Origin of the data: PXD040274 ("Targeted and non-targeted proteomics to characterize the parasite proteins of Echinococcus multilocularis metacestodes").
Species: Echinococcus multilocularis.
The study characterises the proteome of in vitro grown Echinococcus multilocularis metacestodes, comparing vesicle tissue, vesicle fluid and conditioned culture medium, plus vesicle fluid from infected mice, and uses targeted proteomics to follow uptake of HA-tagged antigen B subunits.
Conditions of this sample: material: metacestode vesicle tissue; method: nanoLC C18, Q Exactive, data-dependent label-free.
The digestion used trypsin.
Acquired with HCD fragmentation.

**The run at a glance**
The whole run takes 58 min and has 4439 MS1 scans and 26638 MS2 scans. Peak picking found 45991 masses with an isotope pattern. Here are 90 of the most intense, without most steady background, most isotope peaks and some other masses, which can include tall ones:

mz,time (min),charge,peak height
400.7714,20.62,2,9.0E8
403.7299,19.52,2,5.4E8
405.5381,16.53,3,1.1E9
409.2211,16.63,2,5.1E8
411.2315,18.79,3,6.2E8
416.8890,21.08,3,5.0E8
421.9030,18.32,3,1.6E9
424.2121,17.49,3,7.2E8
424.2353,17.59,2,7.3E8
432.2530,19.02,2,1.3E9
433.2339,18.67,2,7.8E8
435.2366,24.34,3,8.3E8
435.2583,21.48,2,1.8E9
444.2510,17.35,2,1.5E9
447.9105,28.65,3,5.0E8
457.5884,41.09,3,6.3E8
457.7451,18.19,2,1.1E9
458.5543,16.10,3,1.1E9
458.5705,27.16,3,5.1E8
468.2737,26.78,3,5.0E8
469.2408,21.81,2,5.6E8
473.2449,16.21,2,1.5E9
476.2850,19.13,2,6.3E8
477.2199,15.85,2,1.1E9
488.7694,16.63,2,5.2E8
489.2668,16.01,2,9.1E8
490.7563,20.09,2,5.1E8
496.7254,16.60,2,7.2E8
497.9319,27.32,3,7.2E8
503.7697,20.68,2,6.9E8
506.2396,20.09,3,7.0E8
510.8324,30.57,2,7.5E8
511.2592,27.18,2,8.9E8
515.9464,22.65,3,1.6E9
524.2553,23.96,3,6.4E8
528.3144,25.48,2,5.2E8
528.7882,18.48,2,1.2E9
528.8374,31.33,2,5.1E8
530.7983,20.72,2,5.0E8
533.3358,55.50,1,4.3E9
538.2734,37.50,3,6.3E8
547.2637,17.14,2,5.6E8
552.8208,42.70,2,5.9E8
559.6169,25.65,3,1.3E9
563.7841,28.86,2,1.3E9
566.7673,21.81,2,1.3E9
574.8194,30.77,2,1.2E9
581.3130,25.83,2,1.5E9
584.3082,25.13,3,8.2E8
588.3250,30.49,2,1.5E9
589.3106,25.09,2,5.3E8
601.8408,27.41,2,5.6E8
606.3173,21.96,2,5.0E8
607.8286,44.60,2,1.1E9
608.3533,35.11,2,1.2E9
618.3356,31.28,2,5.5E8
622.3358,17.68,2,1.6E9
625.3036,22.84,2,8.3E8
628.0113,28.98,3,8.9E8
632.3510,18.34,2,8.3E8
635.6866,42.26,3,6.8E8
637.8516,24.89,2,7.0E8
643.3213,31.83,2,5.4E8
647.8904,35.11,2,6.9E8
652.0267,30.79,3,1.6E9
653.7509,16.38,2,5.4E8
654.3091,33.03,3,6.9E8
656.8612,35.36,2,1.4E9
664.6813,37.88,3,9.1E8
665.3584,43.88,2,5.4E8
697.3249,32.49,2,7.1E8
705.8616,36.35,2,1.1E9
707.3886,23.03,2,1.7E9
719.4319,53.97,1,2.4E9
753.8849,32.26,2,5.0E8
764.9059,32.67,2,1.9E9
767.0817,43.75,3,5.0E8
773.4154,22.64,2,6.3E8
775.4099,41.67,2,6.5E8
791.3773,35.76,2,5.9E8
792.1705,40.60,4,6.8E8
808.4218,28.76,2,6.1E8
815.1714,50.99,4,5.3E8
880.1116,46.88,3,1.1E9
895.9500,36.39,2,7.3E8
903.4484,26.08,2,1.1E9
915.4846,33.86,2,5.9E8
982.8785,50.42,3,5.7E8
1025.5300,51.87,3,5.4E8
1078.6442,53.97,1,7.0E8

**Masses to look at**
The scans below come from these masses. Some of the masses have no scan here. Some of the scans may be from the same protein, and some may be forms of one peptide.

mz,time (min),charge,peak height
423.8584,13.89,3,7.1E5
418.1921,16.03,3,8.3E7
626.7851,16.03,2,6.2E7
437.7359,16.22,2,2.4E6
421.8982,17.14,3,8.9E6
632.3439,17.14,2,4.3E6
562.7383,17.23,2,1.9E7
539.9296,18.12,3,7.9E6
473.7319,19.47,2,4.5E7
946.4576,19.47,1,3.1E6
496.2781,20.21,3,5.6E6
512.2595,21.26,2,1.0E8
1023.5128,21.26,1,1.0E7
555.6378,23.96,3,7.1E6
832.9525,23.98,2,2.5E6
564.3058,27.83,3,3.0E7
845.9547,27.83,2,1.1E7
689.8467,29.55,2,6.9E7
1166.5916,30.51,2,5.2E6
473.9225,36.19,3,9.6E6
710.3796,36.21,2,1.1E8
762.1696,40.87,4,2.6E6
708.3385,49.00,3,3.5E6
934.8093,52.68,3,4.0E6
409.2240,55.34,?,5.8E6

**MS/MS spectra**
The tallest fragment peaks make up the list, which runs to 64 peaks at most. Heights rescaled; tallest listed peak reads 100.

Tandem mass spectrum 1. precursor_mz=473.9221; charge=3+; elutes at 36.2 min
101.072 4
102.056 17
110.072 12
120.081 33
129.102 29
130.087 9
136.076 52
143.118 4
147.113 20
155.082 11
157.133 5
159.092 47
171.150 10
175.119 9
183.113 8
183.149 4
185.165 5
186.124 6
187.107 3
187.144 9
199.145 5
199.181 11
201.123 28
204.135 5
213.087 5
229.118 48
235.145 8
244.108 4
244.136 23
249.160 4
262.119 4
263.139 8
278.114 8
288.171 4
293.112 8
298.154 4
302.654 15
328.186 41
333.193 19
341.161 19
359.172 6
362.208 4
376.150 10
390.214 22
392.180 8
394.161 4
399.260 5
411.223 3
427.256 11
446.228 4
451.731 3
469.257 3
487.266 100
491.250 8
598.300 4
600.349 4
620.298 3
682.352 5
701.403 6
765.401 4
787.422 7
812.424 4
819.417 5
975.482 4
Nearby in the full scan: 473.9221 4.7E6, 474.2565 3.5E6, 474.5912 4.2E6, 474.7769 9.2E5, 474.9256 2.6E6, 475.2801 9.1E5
Peptide call: VEVVYETLPGWK
Chance of being right: 99%
Next best: none
From: Adenylosuccinate synthetase (EmuJ_001056900, A0A068YL28)
Explained peaks: {"y4": 487.27, "imm Y": 136.08, "b2": 229.12, "imm W": 159.09, "b3": 328.19, "y1-18": 129.10, "a2": 201.12, "y4(2+)": 244.14, "y3": 390.21, "y1": 147.11, "y2": 333.19, "PGW internal": 341.16, "imm E": 102.06, "b4": 427.26, "PG internal": 155.08, "YET-18 internal": 376.15, "VV-28 internal": 171.15, "y1-17": 130.09, "EVVY internal": 491.25, "VY internal": 263.14, "YE internal": 293.11, "VY-28 internal": 235.15, "VYE internal": 392.18, "y6": 701.40, "a4": 399.26, "VV internal": 199.15, "VVY internal": 362.21, "YET internal": 394.16, "y5": 600.35, "GW internal": 244.11, "y7-18": 812.42, "y4-18": 469.26}

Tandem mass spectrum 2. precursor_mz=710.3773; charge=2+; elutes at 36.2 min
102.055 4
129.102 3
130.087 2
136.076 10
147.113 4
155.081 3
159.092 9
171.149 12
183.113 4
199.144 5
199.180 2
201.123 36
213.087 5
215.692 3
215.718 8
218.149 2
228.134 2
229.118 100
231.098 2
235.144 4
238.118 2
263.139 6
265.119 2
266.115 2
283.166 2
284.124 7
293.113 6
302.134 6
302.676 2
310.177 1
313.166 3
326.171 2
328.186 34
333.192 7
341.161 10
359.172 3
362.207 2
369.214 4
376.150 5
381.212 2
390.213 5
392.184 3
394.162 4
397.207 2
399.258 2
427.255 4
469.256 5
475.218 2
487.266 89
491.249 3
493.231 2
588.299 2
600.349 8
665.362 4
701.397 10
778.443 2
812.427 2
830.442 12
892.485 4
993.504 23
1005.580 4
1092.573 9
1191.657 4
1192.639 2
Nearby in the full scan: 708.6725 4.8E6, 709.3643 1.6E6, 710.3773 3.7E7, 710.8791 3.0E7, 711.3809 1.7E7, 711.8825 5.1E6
Same neutral mass as scan 1, at another charge and at about the same time. Shared peaks include that scan's b3, b4, y1, y2, y3, y4, y5 and y6.
Peptide call: VEVVYETLPGWK
Chance of being right: 99%
Next best: none
From: Adenylosuccinate synthetase (EmuJ_001056900, A0A068YL28)
Explained peaks: {"b2": 229.12, "y4": 487.27, "a2": 201.12, "b3": 328.19, "y8": 993.50, "VV-28 internal": 171.15, "y7": 830.44, "imm Y": 136.08, "y6": 701.40, "PGW internal": 341.16, "y9": 1092.57, "imm W": 159.09, "y5": 600.35, "y2": 333.19, "YE internal": 293.11, "VY internal": 263.14, "VV internal": 199.14, "y3": 390.21, "YET-18 internal": 376.15, "y4-18": 469.26, "imm E": 102.06, "YET internal": 394.16, "y1": 147.11, "b4": 427.26, "VY-28 internal": 235.14, "TLPG internal": 369.21, "VYE internal": 392.18, "EVVY internal": 491.25, "y1-18": 129.10, "PG internal": 155.08, "y1-17": 130.09, "a4": 399.26, "y7-18": 812.43, "VVY internal": 362.21, "YE-28 internal": 265.12, "VYET internal": 493.23, "b3-18": 310.18}
Probably co-isolated: ETAIINLGNIYAK (2+), giving y2 218.15, b2 231.10, b3 302.13, y3 381.21, y6 665.36, y7 778.44, y8 892.49

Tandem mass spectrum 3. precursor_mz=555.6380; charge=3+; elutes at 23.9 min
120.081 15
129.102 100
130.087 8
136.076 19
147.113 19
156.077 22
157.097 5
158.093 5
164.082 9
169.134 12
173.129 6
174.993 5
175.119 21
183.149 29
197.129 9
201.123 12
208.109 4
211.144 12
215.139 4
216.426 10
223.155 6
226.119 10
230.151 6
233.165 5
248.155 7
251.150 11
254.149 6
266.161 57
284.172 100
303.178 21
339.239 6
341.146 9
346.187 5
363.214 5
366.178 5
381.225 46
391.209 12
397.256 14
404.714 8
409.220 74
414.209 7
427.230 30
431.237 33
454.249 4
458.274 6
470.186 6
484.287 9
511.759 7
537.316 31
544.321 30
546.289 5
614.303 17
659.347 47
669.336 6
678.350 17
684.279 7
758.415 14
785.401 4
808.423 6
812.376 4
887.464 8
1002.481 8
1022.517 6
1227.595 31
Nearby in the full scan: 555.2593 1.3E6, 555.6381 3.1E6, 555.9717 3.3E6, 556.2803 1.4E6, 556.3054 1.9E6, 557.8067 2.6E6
Peptide call: VPIKPQDEVDIQGAR
Chance of being right: 99%
Next best: none
From: Expressed protein (EmuJ_000302100, A0A068XZJ6)
Explained peaks: {"y6": 659.35, "y4": 431.24, "y11": 1227.60, "y5": 544.32, "y1": 175.12, "y3": 303.18, "y11(2+)": 614.30, "y12(2+)": 678.35, "y7": 758.42, "a2": 169.13, "b4-17(2+)": 211.14, "PQD internal": 341.15, "b2": 197.13, "y9": 1002.48, "y8": 887.46, "y4-17": 414.21, "PQDEVD internal": 684.28, "PQDE internal": 470.19, "PIK internal": 339.24, "y1-17": 158.09, "b8(2+)": 454.25}

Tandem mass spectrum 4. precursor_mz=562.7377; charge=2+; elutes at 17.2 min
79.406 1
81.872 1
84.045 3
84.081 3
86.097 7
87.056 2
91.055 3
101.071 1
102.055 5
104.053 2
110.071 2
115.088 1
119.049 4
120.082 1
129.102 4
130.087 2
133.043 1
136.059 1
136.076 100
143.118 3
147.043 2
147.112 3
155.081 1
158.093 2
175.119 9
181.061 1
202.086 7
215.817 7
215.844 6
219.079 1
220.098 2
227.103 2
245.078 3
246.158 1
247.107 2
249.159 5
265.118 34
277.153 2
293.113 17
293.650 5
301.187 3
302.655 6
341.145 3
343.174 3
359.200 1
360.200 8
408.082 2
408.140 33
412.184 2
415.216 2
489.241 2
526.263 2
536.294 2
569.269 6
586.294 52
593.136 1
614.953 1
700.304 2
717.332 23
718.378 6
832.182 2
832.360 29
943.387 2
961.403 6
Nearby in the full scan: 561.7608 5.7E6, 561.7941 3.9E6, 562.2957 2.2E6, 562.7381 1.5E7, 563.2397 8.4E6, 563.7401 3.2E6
Peptide call: YEDMPENAR
Chance of being right: 99%
Next best: none
From: Adenylosuccinate synthetase (EmuJ_001056900, A0A068YL28)
Explained peaks: {"imm Y": 136.08, "y5": 586.29, "a2": 265.12, "b3": 408.14, "y7": 832.36, "y6": 717.33, "b2": 293.11, "y1": 175.12, "y3": 360.20, "y8": 961.40, "y5-17": 569.27, "imm E": 102.06, "y5(2+)": 293.65, "ED internal": 245.08, "imm E-18": 84.05, "y3-17": 343.17, "PEN internal": 341.15, "y1-17": 158.09, "imm M": 104.05, "y4": 489.24, "y8-18": 943.39, "y6-17": 700.30, "PENA internal": 412.18, "PE internal": 227.10, "imm N": 87.06, "y2": 246.16}

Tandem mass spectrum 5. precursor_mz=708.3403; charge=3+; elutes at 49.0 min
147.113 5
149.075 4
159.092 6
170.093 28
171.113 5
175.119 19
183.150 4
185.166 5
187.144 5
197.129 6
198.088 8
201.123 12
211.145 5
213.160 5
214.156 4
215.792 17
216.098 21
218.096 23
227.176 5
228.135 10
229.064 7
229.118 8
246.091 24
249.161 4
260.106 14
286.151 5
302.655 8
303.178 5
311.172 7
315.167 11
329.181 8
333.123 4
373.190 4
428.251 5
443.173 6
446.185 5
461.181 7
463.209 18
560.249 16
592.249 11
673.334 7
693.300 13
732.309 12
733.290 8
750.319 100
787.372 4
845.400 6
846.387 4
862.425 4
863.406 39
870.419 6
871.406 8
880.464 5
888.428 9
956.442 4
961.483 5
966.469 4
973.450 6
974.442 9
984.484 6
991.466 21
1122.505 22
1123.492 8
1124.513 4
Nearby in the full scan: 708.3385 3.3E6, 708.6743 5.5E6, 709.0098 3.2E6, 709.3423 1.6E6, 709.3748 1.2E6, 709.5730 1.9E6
Peptide call: NMSQVINTLMQLGTEC[Carbamidomethyl]QR
Chance of being right: 99%
Next best: none
From: Transgelin (EmuJ_000305400, A0A068XV61)
Explained peaks: {"y6": 750.32, "y7": 863.41, "b2": 246.09, "a2": 218.10, "y9": 1122.51, "y8": 991.47, "SQ internal": 216.10, "y1": 175.12, "y3": 463.21, "b5": 560.25, "MQ internal": 260.11, "y5": 693.30, "y6-18": 732.31, "y4": 592.25, "SQV internal": 315.17, "QV internal": 228.14, "y8-17": 974.44, "b8": 888.43, "INT internal": 329.18, "SQ-18 internal": 198.09, "y6-17": 733.29, "b8-17": 871.41, "INT-18 internal": 311.17, "b6": 673.33, "b4": 461.18, "b2-17": 229.06, "y7-18": 845.40, "b8-18": 870.42, "b4-18": 443.17, "y8-18": 973.45, "b9-17": 984.48, "y2-17": 286.15, "VI-28 internal": 185.17, "y2": 303.18, "y3-17": 446.19, "SQVI internal": 428.25, "VI internal": 213.16, "LG internal": 171.11, "y7-17": 846.39, "b3": 333.12, "LMQ internal": 373.19, "b7": 787.37}

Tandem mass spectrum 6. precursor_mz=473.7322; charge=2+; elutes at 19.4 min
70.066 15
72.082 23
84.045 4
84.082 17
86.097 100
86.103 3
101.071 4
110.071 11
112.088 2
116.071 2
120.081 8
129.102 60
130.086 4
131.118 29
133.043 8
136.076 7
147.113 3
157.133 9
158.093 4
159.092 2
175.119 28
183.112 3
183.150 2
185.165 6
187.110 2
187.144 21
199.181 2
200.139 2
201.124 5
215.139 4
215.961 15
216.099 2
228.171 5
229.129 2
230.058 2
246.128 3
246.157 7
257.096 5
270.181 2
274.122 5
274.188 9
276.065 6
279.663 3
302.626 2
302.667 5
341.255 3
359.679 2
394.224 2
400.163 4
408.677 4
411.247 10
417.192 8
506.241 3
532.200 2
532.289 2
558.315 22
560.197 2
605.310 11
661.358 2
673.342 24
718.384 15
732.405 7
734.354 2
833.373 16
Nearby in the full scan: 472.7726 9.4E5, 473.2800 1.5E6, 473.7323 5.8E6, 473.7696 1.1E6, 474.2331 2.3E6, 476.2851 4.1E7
Peptide call: LC[Carbamidomethyl]DFHVR
Chance of being right: 99%
Next best: none
From: Adenylosuccinate synthetase (EmuJ_001056900, A0A068YL28)
Explained peaks: {"imm L/I": 86.10, "y1": 175.12, "y5": 673.34, "imm V": 72.08, "y4": 558.32, "y6": 833.37, "imm H": 110.07, "y3": 411.25, "y2": 274.19, "imm C(cam)": 133.04, "imm F": 120.08, "y6(2+)": 417.19, "C[Carbamidomethyl]D internal": 276.07, "b2": 274.12, "DFH internal": 400.16, "y1-17": 158.09, "y6-17(2+)": 408.68, "a2": 246.13, "y4(2+)": 279.66, "imm R-17": 112.09, "C[Carbamidomethyl]DFH internal": 560.20, "y3-17": 394.22}

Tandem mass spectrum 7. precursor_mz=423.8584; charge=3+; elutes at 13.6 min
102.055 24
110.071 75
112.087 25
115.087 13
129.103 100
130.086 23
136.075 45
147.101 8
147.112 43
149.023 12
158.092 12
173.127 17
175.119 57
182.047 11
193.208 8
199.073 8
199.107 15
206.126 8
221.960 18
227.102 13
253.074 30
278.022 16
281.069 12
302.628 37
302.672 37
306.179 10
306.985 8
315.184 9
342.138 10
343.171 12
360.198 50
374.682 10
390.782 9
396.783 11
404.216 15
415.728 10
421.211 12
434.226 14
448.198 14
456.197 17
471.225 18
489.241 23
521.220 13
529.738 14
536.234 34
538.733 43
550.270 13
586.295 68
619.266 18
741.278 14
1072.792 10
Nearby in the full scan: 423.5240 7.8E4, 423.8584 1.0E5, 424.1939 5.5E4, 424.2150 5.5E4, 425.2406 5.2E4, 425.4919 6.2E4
Peptide call: KYEDM[Oxidation]PENAR at M+1
Chance of being right: 99%
Next best: none
From: Adenylosuccinate synthetase (EmuJ_001056900, A0A068YL28)
Explained peaks: {"y5": 586.30, "y1": 175.12, "y3": 360.20, "imm Y": 136.08, "b4": 536.23, "imm R-17": 112.09, "imm E": 102.06, "y4": 489.24, "y4-18": 471.23, "y1-17": 158.09, "y3-17": 343.17, "b3": 421.21, "b5(2+)": 342.14}

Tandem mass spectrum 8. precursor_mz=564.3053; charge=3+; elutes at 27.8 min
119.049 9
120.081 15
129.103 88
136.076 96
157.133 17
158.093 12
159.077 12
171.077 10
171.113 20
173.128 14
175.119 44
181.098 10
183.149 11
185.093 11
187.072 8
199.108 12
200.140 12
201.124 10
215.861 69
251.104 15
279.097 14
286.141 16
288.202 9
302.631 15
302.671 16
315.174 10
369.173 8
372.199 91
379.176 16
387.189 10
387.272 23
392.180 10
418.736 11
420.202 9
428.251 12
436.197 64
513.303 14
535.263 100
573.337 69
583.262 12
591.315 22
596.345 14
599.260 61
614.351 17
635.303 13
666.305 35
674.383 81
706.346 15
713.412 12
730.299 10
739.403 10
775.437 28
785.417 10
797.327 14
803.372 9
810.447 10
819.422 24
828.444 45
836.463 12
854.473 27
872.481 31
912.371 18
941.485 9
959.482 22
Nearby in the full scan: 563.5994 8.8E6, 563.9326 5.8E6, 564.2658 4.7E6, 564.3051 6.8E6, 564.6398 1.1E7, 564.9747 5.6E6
Peptide call: IAKDYIDPTTGEVLR
Chance of being right: 99%
Next best: none
From: Adenylosuccinate synthetase (EmuJ_001056900, A0A068YL28)
Explained peaks: {"imm Y": 136.08, "y6": 674.38, "y5": 573.34, "y1": 175.12, "y8": 872.48, "y7": 775.44, "y8-18": 854.47, "b7": 819.42, "y3": 387.27, "b5": 591.32, "a2": 157.13, "GEV internal": 286.14, "y1-17": 158.09, "b4": 428.25, "TGEV internal": 387.19, "DYI internal": 392.18, "y2": 288.20}
Probably co-isolated: KVGEVTVDMMYGGM[Oxidation]R (3+), giving y3 379.18, y4 436.20, b5 513.30, y5 599.26, b6 614.35, y6 730.30, b8 828.44, b9 959.48

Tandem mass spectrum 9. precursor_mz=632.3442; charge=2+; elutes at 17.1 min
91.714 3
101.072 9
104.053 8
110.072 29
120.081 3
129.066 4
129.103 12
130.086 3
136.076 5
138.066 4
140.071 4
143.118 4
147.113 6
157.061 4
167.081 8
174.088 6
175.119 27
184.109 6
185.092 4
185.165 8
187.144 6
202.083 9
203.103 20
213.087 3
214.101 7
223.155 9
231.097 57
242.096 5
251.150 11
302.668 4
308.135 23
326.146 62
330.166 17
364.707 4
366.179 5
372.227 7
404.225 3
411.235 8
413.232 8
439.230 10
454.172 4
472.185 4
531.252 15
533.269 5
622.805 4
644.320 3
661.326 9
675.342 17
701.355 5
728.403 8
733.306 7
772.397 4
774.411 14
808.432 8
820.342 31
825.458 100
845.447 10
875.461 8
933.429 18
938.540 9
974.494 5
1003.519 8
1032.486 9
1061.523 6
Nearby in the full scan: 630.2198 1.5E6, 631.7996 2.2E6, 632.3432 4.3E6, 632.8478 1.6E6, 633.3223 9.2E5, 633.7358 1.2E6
Peptide call: TSHLPPAAQSVR
Chance of being right: 90%
Next best: none
From: Transgelin (EmuJ_000305400, A0A068XV61)
Explained peaks: {"y8": 825.46, "b3": 326.15, "imm H": 110.07, "y1": 175.12, "b3-18": 308.14, "b4": 439.23, "y9": 938.54, "imm Q": 101.07, "y8-17": 808.43, "a4": 411.24, "y8(2+)": 413.23, "y7": 728.40, "y7(2+)": 364.71, "y8-18(2+)": 404.23}

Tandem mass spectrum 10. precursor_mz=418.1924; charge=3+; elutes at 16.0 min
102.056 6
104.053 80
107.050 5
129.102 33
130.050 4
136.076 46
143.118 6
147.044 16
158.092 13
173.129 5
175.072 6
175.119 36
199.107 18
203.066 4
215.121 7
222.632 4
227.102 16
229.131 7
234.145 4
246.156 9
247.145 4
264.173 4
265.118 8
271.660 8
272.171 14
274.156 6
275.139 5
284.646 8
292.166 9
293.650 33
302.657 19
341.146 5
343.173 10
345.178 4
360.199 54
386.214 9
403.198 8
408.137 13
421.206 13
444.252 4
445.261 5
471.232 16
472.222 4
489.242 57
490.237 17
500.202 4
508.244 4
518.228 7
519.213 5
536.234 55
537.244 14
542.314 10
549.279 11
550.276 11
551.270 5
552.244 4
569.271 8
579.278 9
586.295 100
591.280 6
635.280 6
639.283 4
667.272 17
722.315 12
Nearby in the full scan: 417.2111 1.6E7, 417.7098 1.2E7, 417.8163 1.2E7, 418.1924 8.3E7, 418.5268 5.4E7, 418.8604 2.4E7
Against scan 4, this peptide measures about 128.09 Da heavier. Recurring here: scan 4's y1, y2, y3, y4, y5 and y5(2+). Shifted by that mass: that scan's b2 to 421.21 (b3 here), b3 to 536.23 (b4 here).
Peptide call: KYEDMPENAR
Chance of being right: 99%
Next best: none
From: Adenylosuccinate synthetase (EmuJ_001056900, A0A068YL28)
Explained peaks: {"y5": 586.30, "imm M": 104.05, "y4": 489.24, "b4": 536.23, "y3": 360.20, "imm Y": 136.08, "y1": 175.12, "y5(2+)": 293.65, "PE-28 internal": 199.11, "b5": 667.27, "y4-18": 471.23, "PE internal": 227.10, "YED internal": 408.14, "b3": 421.21, "y1-17": 158.09, "y3-17": 343.17, "b2": 292.17, "y2": 246.16, "y5-17": 569.27, "y5-18(2+)": 284.65, "b3-18": 403.20, "b4-18": 518.23, "y2-17": 229.13, "imm E": 102.06, "b2-18": 274.16, "b2-17": 275.14, "PEN internal": 341.15, "b4-17": 519.21, "a5": 639.28, "a2": 264.17}

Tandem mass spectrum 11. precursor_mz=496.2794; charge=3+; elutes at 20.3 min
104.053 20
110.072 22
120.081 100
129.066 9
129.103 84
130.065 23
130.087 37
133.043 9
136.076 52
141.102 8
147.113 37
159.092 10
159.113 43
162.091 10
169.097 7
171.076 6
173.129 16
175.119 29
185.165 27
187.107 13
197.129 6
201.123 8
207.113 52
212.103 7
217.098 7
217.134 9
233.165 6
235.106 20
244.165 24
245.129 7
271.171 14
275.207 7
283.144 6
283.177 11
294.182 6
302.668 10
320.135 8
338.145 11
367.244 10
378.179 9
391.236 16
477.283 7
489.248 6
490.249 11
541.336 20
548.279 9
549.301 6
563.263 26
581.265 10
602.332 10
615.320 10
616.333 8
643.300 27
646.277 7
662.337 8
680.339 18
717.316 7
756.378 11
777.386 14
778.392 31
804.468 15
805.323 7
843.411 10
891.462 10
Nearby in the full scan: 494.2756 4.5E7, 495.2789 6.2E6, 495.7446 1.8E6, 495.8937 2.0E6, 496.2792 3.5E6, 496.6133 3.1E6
Peptide call: RPLKPNTMSAPFK
Chance of being right: 99%
Next best: none
From: Transgelin (EmuJ_000305400, A0A068XV61)
Explained peaks: {"imm F": 120.08, "y1-18": 129.10, "y1": 147.11, "y1-17": 130.09, "b3-18(2+)": 175.12, "imm M": 104.05, "y6": 680.34, "y3": 391.24, "b3": 367.24, "y6-18": 662.34, "y5": 549.30, "y2": 294.18}

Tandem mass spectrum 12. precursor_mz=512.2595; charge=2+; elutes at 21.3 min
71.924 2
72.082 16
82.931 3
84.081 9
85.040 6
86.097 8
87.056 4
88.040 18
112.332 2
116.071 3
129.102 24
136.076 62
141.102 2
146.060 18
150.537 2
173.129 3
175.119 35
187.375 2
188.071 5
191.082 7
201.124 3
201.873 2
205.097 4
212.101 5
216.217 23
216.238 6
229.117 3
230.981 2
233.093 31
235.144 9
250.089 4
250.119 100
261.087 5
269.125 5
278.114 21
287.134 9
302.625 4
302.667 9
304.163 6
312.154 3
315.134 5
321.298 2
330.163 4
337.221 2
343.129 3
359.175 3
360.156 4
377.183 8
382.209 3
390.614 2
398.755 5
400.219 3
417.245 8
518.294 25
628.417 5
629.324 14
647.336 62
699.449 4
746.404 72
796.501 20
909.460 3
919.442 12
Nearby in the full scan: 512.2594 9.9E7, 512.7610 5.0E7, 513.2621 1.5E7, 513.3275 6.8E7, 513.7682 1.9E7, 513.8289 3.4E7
Peptide call: NYVETIER
Chance of being right: 99%
Next best: none
From: Adenylosuccinate synthetase (EmuJ_001056900, A0A068YL28)
Explained peaks: {"a2": 250.12, "y6": 746.40, "imm Y": 136.08, "y5": 647.34, "y1": 175.12, "y4": 518.29, "b2": 278.11, "imm V": 72.08, "y5-18": 629.32, "y2-17": 287.13, "imm L/I": 86.10, "b3": 377.18, "y3": 417.25, "y2": 304.16, "b2-17": 261.09, "a1": 87.06, "b3-17": 360.16, "y7": 909.46, "y3-17": 400.22, "VE internal": 229.12, "b3-18": 359.18, "VE-28 internal": 201.12}

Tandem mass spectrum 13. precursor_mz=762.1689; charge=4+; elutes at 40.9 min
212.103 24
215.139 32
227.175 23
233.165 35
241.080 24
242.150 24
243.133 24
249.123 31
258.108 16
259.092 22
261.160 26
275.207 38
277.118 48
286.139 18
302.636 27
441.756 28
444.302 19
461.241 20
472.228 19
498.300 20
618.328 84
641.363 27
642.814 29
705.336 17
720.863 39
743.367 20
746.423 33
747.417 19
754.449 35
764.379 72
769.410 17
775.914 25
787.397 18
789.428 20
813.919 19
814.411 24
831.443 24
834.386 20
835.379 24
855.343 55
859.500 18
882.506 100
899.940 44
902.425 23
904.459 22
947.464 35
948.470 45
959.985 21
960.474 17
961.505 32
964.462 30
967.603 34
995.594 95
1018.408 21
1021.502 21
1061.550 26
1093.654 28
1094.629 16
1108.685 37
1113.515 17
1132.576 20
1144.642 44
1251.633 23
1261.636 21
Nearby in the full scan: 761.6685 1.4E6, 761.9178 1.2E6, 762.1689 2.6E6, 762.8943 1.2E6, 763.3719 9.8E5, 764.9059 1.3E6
Peptide call: no confident match

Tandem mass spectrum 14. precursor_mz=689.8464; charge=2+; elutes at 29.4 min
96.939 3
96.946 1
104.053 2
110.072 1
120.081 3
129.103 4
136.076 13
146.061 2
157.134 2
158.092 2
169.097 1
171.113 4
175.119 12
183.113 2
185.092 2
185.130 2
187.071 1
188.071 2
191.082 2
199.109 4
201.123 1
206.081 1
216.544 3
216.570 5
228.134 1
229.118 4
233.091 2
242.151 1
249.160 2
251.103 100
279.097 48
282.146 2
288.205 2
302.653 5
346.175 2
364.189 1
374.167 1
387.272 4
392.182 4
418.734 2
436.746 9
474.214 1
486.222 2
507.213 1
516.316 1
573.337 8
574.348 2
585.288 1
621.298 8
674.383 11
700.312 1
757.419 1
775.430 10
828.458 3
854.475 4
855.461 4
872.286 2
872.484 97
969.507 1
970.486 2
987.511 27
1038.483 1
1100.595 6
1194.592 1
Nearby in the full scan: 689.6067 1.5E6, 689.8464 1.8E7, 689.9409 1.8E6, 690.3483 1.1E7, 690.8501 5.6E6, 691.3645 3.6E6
Relative to scan 8, this peptide measures about 312.22 Da lighter. The peaks in common include scan 8's y1, y2, y3, y5, y6, y7 and y8. Moved by the same mass: scan 8's b5 to 279.10 (b2 here), b7 to 507.21 (b4 here).
Peptide call: DYIDPTTGEVLR
Chance of being right: 99%
Next best: none
From: Adenylosuccinate synthetase (EmuJ_001056900, A0A068YL28)
Explained peaks: {"a2": 251.10, "y8": 872.48, "b2": 279.10, "y9": 987.51, "imm Y": 136.08, "y1": 175.12, "y6": 674.38, "y7": 775.43, "y8(2+)": 436.75, "y5": 573.34, "y10": 1100.60, "y8-17": 855.46, "PT internal": 199.11, "y3": 387.27, "y8-18": 854.48, "b3": 392.18, "ID internal": 229.12, "PT-28 internal": 171.11, "PTTGE internal": 486.22, "y2": 288.21, "y1-17": 158.09, "y9-17": 970.49, "PTTGEV internal": 585.29, "b4": 507.21, "y9-18": 969.51, "y4": 516.32, "y7-18": 757.42, "b3-18": 374.17, "ID-28 internal": 201.12, "a3": 364.19, "GE internal": 187.07}

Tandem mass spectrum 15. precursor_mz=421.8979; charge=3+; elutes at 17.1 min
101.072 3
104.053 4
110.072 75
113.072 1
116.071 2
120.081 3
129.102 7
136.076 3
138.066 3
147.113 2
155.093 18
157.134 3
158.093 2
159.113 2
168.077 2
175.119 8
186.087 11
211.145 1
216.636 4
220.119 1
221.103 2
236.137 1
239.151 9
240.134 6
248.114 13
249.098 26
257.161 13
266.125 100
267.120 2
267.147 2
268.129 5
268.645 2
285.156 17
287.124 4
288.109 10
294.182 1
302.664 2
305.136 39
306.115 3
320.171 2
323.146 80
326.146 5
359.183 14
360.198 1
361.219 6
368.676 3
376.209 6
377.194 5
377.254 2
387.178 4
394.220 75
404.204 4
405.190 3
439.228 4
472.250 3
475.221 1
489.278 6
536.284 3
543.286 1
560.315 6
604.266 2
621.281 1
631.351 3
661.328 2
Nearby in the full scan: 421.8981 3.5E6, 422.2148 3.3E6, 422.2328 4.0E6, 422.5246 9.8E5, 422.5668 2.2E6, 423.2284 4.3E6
The same neutral mass as scan 9, at another charge and at about the same time. Shared peaks include scan 9's b3, b4 and y1.
Peptide call: TSHLPPAAQSVR
Chance of being right: 99%
Next best: none
From: Transgelin (EmuJ_000305400, A0A068XV61)
Explained peaks: {"imm H": 110.07, "y2-17": 257.16, "y1": 175.12, "PAA internal": 240.13, "y3": 361.22, "y5": 560.32, "y4": 489.28, "b3": 326.15, "b4": 439.23, "b5": 536.28, "y6": 631.35, "y4-17": 472.25, "imm Q": 101.07, "y1-17": 158.09, "b5(2+)": 268.65, "b4(2+)": 220.12, "y4-18(2+)": 236.14, "y5-17": 543.29}

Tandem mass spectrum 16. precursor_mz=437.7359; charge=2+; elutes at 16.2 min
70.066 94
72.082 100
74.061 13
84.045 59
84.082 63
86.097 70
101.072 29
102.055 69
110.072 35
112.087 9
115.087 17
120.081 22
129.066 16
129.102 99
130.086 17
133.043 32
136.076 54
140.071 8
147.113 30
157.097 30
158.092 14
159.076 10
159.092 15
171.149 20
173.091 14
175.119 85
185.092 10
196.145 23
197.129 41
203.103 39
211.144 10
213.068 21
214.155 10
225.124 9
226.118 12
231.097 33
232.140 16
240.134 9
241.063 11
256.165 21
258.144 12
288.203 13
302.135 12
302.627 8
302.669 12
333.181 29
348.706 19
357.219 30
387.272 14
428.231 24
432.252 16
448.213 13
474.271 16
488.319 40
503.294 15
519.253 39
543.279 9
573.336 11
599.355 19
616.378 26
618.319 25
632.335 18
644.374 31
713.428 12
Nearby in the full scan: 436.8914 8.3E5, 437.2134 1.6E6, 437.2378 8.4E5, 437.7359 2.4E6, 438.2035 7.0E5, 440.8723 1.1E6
Peptide call: C[Carbamidomethyl]PQTVIR at M+1
Chance of being right: 90%
Next best: TEAVIEGR, probability 5%
More than one sequence is compatible with the scan.
Explained peaks for the first candidate: {"imm V": 72.08, "imm P": 70.07, "y1": 175.12, "imm L/I": 86.10, "imm Q-17": 84.05, "y4": 488.32, "a1": 133.04, "y6(2+)": 357.22, "imm Q": 101.07, "y5": 616.38, "prec-18(2+)": 428.23, "y5-17": 599.36, "y6-17(2+)": 348.71, "y1-17": 158.09, "y3": 387.27, "y2": 288.20, "imm T": 74.06, "y6": 713.43, "imm R-17": 112.09}

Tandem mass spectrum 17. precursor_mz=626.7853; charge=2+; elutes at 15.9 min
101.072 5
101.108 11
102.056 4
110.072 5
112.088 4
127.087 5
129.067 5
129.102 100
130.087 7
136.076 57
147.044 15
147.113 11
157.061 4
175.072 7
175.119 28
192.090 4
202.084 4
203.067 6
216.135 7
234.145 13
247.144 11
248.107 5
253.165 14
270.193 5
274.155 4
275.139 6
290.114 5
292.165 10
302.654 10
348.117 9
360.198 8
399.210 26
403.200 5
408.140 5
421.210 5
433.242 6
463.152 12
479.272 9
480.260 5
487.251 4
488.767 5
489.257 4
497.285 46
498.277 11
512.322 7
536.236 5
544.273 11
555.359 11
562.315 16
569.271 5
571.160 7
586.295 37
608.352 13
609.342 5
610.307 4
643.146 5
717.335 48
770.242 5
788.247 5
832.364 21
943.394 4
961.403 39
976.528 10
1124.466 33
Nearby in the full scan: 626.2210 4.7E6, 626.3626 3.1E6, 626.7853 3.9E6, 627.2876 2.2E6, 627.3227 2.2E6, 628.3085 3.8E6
Same neutral mass as scan 10, in a different charge state and at about the same time. Shared peaks include that scan's b2, b3, b4, y1, y3 and y5.
Peptide call: KYEDMPENAR
Chance of being right: 99%
Next best: none
From: Adenylosuccinate synthetase (EmuJ_001056900, A0A068YL28)
Explained peaks: {"imm Y": 136.08, "y6": 717.34, "y8": 961.40, "y5": 586.30, "y9": 1124.47, "y1": 175.12, "y7": 832.36, "a1": 101.11, "b2": 292.17, "y3": 360.20, "b2-17": 275.14, "b3": 421.21, "b4": 536.24, "YED internal": 408.14, "y5-17": 569.27, "b3-18": 403.20, "y8-18": 943.39, "imm E": 102.06, "imm R-17": 112.09, "b2-18": 274.16}

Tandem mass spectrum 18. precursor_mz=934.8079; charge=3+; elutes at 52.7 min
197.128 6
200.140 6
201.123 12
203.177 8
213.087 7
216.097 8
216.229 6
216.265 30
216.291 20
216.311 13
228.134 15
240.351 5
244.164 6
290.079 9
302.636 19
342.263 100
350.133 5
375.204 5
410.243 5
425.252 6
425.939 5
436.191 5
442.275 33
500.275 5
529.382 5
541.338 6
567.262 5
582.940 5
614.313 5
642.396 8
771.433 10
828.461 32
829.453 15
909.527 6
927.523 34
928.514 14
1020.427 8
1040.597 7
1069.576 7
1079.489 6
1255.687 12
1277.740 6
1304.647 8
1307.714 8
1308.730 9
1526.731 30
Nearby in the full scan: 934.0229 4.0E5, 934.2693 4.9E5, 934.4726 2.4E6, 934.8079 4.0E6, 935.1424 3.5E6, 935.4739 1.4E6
Peptide call: YDANAEQEVVQWISQIVGETVPLGR at M+1
Chance of being right: 90%
Next best: none
From: Transgelin (EmuJ_000305400, A0A068XV61)
Explained peaks: {"y9": 927.52, "y4": 442.28, "y8": 828.46, "y12": 1255.69, "y7": 771.43, "y6": 642.40, "b9": 1020.43, "y10": 1040.60, "y19(2+)": 1069.58, "y9-18": 909.53, "y5": 541.34, "y4-17": 425.25, "b3": 350.13}

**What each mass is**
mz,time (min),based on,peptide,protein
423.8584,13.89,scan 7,KYEDM[Oxidation]PENAR at M+1,Adenylosuccinate synthetase (A0A068YL28)
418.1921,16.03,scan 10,KYEDMPENAR,Adenylosuccinate synthetase (A0A068YL28)
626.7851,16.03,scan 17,KYEDMPENAR,Adenylosuccinate synthetase (A0A068YL28)
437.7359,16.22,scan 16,C[Carbamidomethyl]PQTVIR at M+1,-
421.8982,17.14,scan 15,TSHLPPAAQSVR,Transgelin (A0A068XV61)
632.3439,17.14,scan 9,TSHLPPAAQSVR,Transgelin (A0A068XV61)
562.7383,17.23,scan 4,YEDMPENAR,Adenylosuccinate synthetase (A0A068YL28)
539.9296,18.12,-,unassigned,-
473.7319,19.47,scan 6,LC[Carbamidomethyl]DFHVR,Adenylosuccinate synthetase (A0A068YL28)
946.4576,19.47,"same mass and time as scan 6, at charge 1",LC[Carbamidomethyl]DFHVR,Adenylosuccinate synthetase (A0A068YL28)
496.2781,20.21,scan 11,RPLKPNTMSAPFK,Transgelin (A0A068XV61)
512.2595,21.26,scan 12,NYVETIER,Adenylosuccinate synthetase (A0A068YL28)
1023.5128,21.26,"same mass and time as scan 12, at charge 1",NYVETIER,Adenylosuccinate synthetase (A0A068YL28)
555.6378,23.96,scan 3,VPIKPQDEVDIQGAR,Expressed protein (A0A068XZJ6)
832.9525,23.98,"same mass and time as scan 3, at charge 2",VPIKPQDEVDIQGAR,Expressed protein (A0A068XZJ6)
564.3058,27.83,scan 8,IAKDYIDPTTGEVLR,Adenylosuccinate synthetase (A0A068YL28)
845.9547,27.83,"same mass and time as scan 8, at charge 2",IAKDYIDPTTGEVLR,Adenylosuccinate synthetase (A0A068YL28)
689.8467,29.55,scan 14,DYIDPTTGEVLR,Adenylosuccinate synthetase (A0A068YL28)
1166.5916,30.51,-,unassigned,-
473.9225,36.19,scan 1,VEVVYETLPGWK,Adenylosuccinate synthetase (A0A068YL28)
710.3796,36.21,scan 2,VEVVYETLPGWK,Adenylosuccinate synthetase (A0A068YL28)
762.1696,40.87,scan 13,unassigned,-
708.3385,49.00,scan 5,NMSQVINTLMQLGTEC[Carbamidomethyl]QR,Transgelin (A0A068XV61)
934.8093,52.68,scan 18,YDANAEQEVVQWISQIVGETVPLGR at M+1,Transgelin (A0A068XV61)
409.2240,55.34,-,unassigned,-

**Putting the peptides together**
- Scans 1, 2, 4, 6, 7, 8, 10, 12, 14 and 17: 7 peptides of Adenylosuccinate synthetase (EmuJ_001056900, A0A068YL28). These scans cover residues 334-348, 360-371 and 379-403 of its 443 residues.
- Scans 5, 9, 11, 15 and 18: 4 peptides of Transgelin (EmuJ_000305400, A0A068XV61). These scans cover residues 22-46, 70-94 and 127-144 of its 363 residues.